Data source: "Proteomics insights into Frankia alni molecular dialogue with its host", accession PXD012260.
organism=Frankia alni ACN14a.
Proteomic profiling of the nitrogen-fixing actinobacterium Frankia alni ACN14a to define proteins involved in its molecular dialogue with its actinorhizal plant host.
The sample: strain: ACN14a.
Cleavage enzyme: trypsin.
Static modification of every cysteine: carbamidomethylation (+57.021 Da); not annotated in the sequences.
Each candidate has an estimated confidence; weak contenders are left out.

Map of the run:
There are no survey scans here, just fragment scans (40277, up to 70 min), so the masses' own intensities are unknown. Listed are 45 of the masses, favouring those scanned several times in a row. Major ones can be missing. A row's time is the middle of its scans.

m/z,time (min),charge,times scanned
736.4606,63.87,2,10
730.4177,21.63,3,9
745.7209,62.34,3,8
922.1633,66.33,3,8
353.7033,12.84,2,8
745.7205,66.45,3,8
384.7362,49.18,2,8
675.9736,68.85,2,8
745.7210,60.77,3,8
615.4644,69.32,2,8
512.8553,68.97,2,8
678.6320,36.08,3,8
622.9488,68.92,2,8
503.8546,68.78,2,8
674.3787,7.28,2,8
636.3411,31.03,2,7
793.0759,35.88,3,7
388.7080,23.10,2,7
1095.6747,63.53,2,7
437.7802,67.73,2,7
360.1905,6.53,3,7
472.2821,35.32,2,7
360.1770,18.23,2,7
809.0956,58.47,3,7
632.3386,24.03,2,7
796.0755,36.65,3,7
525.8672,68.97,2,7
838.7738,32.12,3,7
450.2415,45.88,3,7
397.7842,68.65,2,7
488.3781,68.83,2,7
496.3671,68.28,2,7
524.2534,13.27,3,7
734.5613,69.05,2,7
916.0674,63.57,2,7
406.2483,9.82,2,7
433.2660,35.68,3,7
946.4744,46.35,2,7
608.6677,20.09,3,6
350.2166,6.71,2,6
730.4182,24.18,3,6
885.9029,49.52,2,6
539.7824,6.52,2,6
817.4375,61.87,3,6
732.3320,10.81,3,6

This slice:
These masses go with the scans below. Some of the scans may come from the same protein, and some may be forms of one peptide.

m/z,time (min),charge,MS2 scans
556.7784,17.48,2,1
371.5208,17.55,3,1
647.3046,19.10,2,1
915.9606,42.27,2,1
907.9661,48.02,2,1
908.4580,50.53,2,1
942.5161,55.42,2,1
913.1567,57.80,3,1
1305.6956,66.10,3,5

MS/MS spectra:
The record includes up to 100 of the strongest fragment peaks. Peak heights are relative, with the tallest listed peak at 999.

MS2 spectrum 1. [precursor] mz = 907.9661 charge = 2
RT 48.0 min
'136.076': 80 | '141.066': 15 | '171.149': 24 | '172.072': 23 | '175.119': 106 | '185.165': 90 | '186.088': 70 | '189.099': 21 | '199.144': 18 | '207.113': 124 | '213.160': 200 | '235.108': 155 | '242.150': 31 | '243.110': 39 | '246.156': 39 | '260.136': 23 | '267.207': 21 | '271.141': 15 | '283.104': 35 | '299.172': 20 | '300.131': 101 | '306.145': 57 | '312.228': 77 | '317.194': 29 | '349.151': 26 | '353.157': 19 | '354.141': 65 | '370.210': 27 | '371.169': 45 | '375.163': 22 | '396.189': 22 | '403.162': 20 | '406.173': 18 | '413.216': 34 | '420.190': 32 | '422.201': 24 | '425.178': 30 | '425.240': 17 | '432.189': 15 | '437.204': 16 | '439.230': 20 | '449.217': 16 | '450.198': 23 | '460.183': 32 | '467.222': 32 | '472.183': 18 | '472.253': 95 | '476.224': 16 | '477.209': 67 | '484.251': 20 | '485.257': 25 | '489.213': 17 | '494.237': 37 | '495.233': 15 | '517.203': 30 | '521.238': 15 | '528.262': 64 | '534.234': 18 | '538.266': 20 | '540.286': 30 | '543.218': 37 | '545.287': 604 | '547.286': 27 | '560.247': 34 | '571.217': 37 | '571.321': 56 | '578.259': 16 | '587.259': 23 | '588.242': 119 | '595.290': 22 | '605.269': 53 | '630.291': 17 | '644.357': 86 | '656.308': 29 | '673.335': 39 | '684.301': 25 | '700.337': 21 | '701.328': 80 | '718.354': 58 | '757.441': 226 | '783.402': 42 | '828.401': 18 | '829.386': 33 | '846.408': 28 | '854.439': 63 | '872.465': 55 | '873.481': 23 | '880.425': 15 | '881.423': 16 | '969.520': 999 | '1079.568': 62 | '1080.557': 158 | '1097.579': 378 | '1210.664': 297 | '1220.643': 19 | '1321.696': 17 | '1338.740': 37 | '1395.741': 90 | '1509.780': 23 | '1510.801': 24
Peptide call: AYANGQIQPDLVPMAAR (confidence 99%)
Assigned peaks:
mz,ion
969.520,y9
545.287,y5
1097.579,y10
1210.664,y11
757.441,y7
213.160,int(LV)
1080.557,y10-17
235.108,b2
207.113,a2
588.242,b6-17
175.119,y1
300.131,int(NGQ)
185.165,int(LV-28)
1395.741,y13
644.357,y6
136.076,immonium Y
701.328,b7-17
186.088,int(AN)
477.209,b5
528.262,y5-17
1079.568,y10-18
718.354,b7
306.145,b3
872.465,y8
605.269,b6
371.169,int(ANGQ)
243.110,int(ANG)
246.156,y2
413.216,int(NGQI)
829.386,b8-17
460.183,b5-17
420.190,b4
242.150,int(QI)
540.286,y10-18^2
317.194,y3
846.408,b8
370.210,int(QIQ)
349.151,int(YAN)
587.259,b6-18
172.072,int(NG)
1509.780,y14
700.337,b7-18
403.162,b4-17
299.172,int(GQI)
828.401,b8-18
406.173,int(YANG)
1321.696,y12-17
425.240,int(PDLV)
449.217,a5

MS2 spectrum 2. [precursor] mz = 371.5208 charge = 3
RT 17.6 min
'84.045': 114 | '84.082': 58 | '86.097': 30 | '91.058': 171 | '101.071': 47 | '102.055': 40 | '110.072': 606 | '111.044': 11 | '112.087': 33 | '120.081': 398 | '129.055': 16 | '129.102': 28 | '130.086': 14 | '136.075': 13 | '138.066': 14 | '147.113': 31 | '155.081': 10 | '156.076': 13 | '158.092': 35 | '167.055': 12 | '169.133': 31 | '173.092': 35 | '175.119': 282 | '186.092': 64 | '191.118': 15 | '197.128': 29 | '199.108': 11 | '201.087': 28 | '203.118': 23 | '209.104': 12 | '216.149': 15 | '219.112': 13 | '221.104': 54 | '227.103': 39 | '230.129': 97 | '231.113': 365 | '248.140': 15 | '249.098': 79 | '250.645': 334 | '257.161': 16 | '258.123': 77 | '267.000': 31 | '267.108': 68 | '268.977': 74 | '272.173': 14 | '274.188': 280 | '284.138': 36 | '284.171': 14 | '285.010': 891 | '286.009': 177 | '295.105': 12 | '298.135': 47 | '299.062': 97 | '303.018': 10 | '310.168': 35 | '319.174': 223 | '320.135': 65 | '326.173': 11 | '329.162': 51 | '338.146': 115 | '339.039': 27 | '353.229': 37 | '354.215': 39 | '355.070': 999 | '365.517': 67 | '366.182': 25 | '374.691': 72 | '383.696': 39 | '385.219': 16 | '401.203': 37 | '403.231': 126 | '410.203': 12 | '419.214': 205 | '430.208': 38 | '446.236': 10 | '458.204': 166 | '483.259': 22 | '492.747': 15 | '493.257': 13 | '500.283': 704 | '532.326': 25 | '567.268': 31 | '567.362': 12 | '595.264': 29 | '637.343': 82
Peptide call: QFAEHPEVR (confidence 99%)
Assigned peaks:
mz,ion
500.283,y4
110.072,immonium H
120.081,immonium F
250.645,y4^2
175.119,y1
274.188,y2
319.174,y5^2
419.214,y7^2
458.204,b4-18
403.231,y3
338.146,int(AEH)
84.045,immonium E-18
637.343,y5
249.098,int(EH-18)
258.123,b2-18
374.691,y6-18^2
267.108,int(EH)
365.517,precursor-18^3
320.135,int(AEH-18)
329.162,b3-18
101.071,a1
298.135,b5-18^2
102.055,immonium E
227.103,int(PE)
383.696,y6^2
158.092,y1-17
310.168,y5-18^2
173.092,int(AE-28)
112.087,immonium R-17
595.264,b5-18
201.087,int(AE)
483.259,y4-17
385.219,y3-18
257.161,y2-17
248.140,a2
191.118,int(FA-28)
492.747,y8^2
219.112,int(FA)
326.173,int(PEV)
199.108,int(PE-28)

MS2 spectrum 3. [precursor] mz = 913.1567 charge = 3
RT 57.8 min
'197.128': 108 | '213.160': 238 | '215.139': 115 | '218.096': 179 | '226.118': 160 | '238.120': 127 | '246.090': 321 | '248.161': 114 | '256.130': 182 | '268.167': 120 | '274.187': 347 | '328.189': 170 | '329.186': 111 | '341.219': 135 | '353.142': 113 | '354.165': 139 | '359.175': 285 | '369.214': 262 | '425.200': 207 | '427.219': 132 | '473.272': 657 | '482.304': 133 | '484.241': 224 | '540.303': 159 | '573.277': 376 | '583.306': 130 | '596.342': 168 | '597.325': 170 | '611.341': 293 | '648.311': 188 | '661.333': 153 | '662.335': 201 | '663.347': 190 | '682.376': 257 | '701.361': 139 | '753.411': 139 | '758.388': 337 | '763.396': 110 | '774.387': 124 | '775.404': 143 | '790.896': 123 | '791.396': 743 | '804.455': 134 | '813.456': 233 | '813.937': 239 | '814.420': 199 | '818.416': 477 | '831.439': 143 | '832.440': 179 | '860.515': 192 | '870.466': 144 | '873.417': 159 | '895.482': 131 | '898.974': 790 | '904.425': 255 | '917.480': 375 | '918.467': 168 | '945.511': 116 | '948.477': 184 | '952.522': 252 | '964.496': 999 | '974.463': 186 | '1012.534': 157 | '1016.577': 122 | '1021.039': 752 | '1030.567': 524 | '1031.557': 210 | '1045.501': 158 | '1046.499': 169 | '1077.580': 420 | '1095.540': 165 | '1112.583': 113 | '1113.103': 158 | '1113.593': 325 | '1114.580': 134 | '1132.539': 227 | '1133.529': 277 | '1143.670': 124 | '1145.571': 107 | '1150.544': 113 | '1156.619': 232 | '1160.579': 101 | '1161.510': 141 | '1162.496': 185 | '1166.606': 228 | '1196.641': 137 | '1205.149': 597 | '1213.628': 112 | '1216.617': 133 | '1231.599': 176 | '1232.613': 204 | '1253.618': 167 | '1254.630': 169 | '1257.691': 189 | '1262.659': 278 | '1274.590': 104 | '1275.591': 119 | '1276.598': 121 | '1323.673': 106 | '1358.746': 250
Peptide call: LVDPSALIMGLTAENVHDRFPAITR as its M+1 isotope (confidence 99%)
Assigned peaks:
mz,ion
964.496,y17^2
898.974,y16^2
1021.039,y18^2
1205.149,y22^2
1077.580,y19^2
1113.593,y9 iso1
1262.659,y23^2
369.214,int(PSAL)
813.937,y14^2
213.160,b2
1156.619,y21^2
860.515,y7
663.347,y11^2
256.130,int(PSA)
597.325,y10-18^2
328.189,b3
1113.103,y20^2
1012.534,y18-17^2
870.466,y15^2
1196.641,y22-17^2
583.306,b6
238.120,int(PSA-18)
1112.583,y9
763.396,y13^2

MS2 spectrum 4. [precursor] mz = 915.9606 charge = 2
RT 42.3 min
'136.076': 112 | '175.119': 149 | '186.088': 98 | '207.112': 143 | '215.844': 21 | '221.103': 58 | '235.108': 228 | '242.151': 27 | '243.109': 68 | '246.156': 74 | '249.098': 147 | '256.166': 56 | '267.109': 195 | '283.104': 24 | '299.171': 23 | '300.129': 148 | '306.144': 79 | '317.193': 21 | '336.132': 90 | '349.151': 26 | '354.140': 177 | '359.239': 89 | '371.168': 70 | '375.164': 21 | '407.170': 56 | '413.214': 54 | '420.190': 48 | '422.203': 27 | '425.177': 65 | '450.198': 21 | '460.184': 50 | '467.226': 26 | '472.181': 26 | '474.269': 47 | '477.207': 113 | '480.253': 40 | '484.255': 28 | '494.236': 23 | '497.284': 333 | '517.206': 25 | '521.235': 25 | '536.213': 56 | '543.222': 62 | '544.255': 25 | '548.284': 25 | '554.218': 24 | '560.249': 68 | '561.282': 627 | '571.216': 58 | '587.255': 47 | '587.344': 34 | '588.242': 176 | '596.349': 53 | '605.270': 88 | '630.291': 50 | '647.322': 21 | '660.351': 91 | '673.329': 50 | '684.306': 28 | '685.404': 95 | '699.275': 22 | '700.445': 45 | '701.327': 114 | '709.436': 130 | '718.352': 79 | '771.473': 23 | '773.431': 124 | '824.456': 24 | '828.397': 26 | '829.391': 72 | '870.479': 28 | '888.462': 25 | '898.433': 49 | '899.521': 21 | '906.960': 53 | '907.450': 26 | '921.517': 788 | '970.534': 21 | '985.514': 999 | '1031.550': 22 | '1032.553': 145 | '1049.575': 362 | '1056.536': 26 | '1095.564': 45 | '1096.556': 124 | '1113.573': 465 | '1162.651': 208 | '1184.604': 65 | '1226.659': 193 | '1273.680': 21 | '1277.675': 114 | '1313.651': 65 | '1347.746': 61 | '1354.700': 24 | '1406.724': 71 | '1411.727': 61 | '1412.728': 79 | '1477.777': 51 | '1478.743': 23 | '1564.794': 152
Compared with scan 1, this peptide measures about 15.99 Da heavier. Recurring here: scan 1's b3, b4, b5, b6, b7, y1, y2 and y3. Shifted by that mass: scan 1's y5 to 561.282, y6 to 660.351, y7 to 773.431, y8 to 888.462, y9 to 985.514.
Peptide call: AYANGQIQPDLVPM[Oxidation]AAR (confidence 99%)
Assigned peaks:
mz,ion
985.514,y9
921.517,y9-64
561.282,y5
1113.573,y10
1049.575,y10-64
497.284,y5-64
235.108,b2
1162.651,y11-64
1226.659,y11
588.242,b6-17
175.119,y1
300.129,int(NGQ)
207.112,a2
709.436,y7-64
1096.556,y10-17
773.431,y7
701.327,b7-17
477.207,b5
136.076,immonium Y
186.088,int(AN)
660.351,y6
605.270,b6
306.144,b3
1412.728,y13 iso1
718.352,b7
246.156,y2
829.391,b8-17
371.168,int(ANGQ)
243.109,int(ANG)
1347.746,y13-64
1411.727,y13
413.214,int(NGQI)
596.349,y6-64
906.960,precursor-18^2
460.184,b5-17
420.190,b4
587.255,b6-18
1095.564,y10-18
484.255,y9-18^2
242.151,int(QI)
828.397,b8-18
907.450,precursor-17^2
349.151,int(YAN)
544.255,y5-17
548.284,y10-18^2
888.462,y8
299.171,int(GQI)
317.193,y3

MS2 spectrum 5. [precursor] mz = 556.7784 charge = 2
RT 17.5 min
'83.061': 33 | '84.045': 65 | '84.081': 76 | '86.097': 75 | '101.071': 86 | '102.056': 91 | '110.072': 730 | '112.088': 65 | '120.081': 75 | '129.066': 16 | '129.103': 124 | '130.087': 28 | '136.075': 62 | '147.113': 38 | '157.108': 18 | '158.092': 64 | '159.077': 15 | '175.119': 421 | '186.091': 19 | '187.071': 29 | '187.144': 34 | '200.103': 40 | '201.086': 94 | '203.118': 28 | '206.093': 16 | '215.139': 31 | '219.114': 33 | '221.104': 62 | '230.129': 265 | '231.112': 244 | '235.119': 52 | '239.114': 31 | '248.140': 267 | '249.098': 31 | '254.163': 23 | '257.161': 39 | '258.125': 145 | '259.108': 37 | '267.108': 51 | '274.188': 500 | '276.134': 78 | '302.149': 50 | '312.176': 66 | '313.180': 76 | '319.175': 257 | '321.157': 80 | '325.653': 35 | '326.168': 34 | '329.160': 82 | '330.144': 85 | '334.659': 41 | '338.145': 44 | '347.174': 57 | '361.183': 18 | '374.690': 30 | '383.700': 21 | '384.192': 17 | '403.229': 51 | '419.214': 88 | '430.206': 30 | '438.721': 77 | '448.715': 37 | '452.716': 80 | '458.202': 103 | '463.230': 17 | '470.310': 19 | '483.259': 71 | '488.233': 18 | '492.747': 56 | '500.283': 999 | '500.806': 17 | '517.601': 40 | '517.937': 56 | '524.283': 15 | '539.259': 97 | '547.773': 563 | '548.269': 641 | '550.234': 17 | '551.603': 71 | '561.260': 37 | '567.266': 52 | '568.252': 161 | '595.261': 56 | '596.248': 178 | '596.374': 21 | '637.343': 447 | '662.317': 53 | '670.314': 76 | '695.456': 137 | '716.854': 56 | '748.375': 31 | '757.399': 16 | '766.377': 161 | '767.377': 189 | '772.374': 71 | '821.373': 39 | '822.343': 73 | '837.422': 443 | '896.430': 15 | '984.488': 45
Same neutral mass as scan 2, in a different charge state and at about the same time. The peaks in common include that scan's y2, y3, y4, y5, y5^2, y6^2, y7^2 and y8^2.
Peptide call: QFAEHPEVR (confidence 99%)
Assigned peaks:
mz,ion
500.283,y4
110.072,immonium H
548.269,precursor-17^2
547.773,precursor-18^2
274.188,y2
637.343,y5
837.422,y7
175.119,y1
248.140,a2
319.175,y5^2
596.248,b5-17
766.377,y6
258.125,b2-18
458.202,b4-18
201.086,int(AE)
102.056,immonium E
419.214,y7^2
101.071,a1
330.144,b3-17
329.160,b3-18
276.134,b2
120.081,immonium F
822.343,b7-17
483.259,y4-17
84.045,immonium E-18
112.088,immonium R-17
158.092,y1-17
347.174,b3
492.747,y8^2
595.261,b5-18
235.119,int(HP)
267.108,int(EH)
403.229,y3
984.488,y8
338.145,int(AEH)
257.161,y2-17
259.108,b2-17
219.114,int(FA)
748.375,y6-18
239.114,int(EH-28)
249.098,int(EH-18)
374.690,y6-18^2
383.700,y6^2
157.108,y1-18
463.230,int(HPEV)

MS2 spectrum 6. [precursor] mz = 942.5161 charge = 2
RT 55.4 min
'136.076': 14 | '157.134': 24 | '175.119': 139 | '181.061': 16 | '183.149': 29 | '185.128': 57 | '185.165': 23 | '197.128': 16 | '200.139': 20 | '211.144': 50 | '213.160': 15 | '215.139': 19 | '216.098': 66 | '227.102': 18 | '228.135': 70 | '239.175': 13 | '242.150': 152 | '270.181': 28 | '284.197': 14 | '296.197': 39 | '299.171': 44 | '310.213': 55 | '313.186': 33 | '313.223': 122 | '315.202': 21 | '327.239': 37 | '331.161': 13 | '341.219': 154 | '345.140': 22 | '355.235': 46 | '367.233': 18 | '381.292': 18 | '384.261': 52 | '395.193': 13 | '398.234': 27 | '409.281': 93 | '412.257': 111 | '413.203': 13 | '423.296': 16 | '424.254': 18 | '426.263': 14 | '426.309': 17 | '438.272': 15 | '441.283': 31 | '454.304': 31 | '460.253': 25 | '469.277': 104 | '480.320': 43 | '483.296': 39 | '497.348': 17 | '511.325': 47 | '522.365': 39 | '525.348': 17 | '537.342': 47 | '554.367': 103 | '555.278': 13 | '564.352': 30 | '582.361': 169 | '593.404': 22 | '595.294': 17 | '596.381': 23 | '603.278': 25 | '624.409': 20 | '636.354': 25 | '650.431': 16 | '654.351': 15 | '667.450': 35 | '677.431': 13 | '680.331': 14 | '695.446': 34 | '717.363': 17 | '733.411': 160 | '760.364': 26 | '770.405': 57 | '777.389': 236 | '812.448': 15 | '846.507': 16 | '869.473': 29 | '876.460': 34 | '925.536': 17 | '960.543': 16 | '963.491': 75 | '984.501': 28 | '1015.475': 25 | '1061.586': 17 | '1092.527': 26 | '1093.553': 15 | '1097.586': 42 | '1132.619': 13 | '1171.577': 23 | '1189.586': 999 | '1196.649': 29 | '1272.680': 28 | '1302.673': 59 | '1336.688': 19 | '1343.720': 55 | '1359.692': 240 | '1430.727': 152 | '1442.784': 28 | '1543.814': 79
Peptide call: IAGVLAGLPESVPGYAVDR (confidence 99%)
Assigned peaks:
mz,ion
1189.586,y11
1359.692,y13
777.389,y7
582.361,b7
341.219,b4
242.150,b3
1430.727,y14
175.119,y1
313.223,a4
554.367,a7
1543.814,y15
963.491,y9
228.135,int(AGV)
1302.673,y12
185.128,b2
211.144,int(LP)
355.235,int(LAGL)
667.450,a8
695.446,b8
876.460,y8
454.304,b5
564.352,b7-18
183.149,int(LP-28)
270.181,int(GVL)
1092.527,y10
760.364,y7-17
460.253,y4
603.278,int(PGYAVD)
157.134,a2
1171.577,y11-18
185.165,int(VL-28)
227.102,int(PE)
595.294,y11^2
426.309,a5
197.128,int(VP)
213.160,int(VL)
680.331,y6
136.076,immonium Y
284.197,int(VLA)
677.431,b8-18
413.203,int(PESV)

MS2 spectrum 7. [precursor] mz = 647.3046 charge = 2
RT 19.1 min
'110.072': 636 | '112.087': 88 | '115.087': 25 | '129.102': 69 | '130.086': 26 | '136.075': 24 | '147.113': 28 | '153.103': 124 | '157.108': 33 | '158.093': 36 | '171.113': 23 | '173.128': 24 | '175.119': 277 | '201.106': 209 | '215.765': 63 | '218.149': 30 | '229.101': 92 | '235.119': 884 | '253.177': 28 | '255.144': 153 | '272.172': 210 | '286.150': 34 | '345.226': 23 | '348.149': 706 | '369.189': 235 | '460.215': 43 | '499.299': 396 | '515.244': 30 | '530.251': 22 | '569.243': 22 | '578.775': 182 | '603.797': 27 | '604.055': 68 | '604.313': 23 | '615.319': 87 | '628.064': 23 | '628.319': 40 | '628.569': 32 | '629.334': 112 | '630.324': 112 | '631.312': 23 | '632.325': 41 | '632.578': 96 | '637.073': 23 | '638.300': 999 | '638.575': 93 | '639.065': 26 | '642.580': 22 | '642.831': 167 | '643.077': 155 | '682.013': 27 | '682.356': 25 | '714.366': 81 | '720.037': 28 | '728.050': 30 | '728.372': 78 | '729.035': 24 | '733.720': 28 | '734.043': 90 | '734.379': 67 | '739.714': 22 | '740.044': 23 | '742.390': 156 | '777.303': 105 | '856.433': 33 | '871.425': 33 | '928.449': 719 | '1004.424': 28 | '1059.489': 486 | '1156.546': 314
Peptide call: HPMGEGADLNPR (confidence 99%)
Assigned peaks:
mz,ion
638.300,precursor-18^2
235.119,b2
928.449,y9
348.149,b3-18
110.072,immonium H
1059.489,y10
499.299,y4
1156.546,y11
175.119,y1
369.189,y3-17
272.172,y2
201.106,int(PM-28)
578.775,y11^2
742.390,y7
255.144,y2-17
777.303,b8-18
229.101,int(PM)
112.087,immonium R-17
158.093,y1-17
157.108,y1-18
871.425,y8
1004.424,b10-18
530.251,y10^2

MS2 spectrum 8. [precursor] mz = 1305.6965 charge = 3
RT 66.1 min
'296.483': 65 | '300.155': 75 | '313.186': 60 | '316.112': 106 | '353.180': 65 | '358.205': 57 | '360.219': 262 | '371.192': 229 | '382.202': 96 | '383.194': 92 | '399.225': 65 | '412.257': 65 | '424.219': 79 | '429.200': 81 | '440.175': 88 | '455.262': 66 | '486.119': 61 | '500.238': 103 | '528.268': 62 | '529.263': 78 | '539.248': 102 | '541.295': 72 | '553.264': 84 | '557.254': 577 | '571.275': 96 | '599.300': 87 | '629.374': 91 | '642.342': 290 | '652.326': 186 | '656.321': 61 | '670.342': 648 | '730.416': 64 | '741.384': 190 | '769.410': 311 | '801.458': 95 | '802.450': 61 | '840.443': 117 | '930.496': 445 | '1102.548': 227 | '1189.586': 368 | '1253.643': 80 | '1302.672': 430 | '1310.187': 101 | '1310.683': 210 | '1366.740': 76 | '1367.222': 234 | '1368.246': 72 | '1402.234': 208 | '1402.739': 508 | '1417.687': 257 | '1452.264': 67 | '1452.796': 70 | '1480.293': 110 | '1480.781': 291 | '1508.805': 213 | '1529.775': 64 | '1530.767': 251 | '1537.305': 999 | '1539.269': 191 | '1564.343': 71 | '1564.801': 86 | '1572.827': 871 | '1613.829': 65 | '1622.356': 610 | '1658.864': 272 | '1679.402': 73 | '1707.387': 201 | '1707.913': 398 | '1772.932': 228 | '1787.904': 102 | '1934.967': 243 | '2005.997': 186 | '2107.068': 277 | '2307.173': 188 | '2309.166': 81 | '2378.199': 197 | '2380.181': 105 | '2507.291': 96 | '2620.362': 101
Peptide call: not identified

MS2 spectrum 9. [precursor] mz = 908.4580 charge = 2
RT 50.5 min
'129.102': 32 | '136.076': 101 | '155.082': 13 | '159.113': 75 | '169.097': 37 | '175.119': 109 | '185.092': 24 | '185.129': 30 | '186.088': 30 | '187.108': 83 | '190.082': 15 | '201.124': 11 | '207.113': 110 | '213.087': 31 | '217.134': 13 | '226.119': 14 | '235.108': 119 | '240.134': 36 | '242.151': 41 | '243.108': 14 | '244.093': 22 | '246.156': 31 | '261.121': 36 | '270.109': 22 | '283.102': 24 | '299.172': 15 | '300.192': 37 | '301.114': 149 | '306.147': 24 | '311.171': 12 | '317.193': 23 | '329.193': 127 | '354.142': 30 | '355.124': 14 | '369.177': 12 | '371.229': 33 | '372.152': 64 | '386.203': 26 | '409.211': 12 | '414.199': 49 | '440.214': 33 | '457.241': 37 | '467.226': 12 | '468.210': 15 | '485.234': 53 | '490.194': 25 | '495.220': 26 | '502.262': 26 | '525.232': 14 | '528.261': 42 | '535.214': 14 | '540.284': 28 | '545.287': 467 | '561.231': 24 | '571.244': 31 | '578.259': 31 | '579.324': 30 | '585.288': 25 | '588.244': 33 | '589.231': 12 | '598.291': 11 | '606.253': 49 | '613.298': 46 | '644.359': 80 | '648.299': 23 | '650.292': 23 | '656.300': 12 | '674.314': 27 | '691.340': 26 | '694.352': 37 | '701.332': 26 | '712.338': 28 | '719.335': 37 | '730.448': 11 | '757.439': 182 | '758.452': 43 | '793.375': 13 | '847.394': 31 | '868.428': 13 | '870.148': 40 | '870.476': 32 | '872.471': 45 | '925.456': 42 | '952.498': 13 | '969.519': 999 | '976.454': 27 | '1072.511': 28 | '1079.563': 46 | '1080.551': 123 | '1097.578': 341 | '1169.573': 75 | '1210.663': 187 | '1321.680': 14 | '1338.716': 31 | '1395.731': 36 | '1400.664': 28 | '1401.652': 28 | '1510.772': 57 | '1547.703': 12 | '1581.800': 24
Against scan 1, the neutral mass is about 0.98 Da heavier. The peaks in common include that scan's y5, y6, y7, y8, y9, y10, y11 and y13. Shifted by that mass: that scan's b6 to 606.253, b7 to 719.335, b8 to 847.394, y14 to 1510.772.
Peptide call: AYAN[Deamidated]GQIQPDLVPMAAR (confidence 99%)
Assigned peaks:
mz,ion
969.519,y9
545.287,y5
1097.578,y10
1210.663,y11
757.439,y7
301.114,int(N[Deamidated]GQ)
1080.551,y10-17
235.108,b2
207.113,a2
175.119,y1
136.076,immonium Y
644.359,y6
372.152,int(AN[Deamidated]GQ)
1510.772,y14
414.199,int(N[Deamidated]GQI)
606.253,b6
1079.563,y10-18
872.471,y8
528.261,y5-17
242.151,int(QI)
719.335,b7
1395.731,y13
588.244,b6-18
246.156,y2
578.259,a6
213.087,int(PD)
1338.716,y12
847.394,b8
186.088,int(GQ)
540.284,y10-18^2
691.340,a7
701.332,b7-18
1581.800,y15
185.092,int(PD-28)
306.147,b3
317.193,y3
244.093,int(AN[Deamidated]G)
299.172,int(GQI)
226.119,int(QP)
952.498,y9-17
589.231,b6-17

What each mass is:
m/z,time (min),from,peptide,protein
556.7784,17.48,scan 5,QFAEHPEVR,Beta-ketoadipyl CoA thiolase with thiolase-like domain (Q0RNY9)
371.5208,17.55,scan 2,QFAEHPEVR,Beta-ketoadipyl CoA thiolase with thiolase-like domain (Q0RNY9)
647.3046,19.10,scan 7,HPMGEGADLNPR,Beta-ketoadipyl CoA thiolase with thiolase-like domain (Q0RNY9)
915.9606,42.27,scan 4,AYANGQIQPDLVPM[Oxidation]AAR,Beta-ketoadipyl CoA thiolase with thiolase-like domain (Q0RNY9)
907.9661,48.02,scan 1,AYANGQIQPDLVPMAAR,Beta-ketoadipyl CoA thiolase with thiolase-like domain (Q0RNY9)
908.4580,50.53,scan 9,AYAN[Deamidated]GQIQPDLVPMAAR,Beta-ketoadipyl CoA thiolase with thiolase-like domain (Q0RNY9)
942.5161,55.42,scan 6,IAGVLAGLPESVPGYAVDR,Beta-ketoadipyl CoA thiolase with thiolase-like domain (Q0RNY9)
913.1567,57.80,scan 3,LVDPSALIMGLTAENVHDRFPAITR as its M+1 isotope,Beta-ketoadipyl CoA thiolase with thiolase-like domain (Q0RNY9)
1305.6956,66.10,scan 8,no label,-

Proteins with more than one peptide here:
- Scans 1, 2, 3, 4, 5, 6, 7 and 9: 5 peptides of Beta-ketoadipyl CoA thiolase with thiolase-like domain (FRAAL2097, Q0RNY9). These scans cover residues 67-85, 120-131, 137-161, 178-194 and 356-364 of its 395 residues.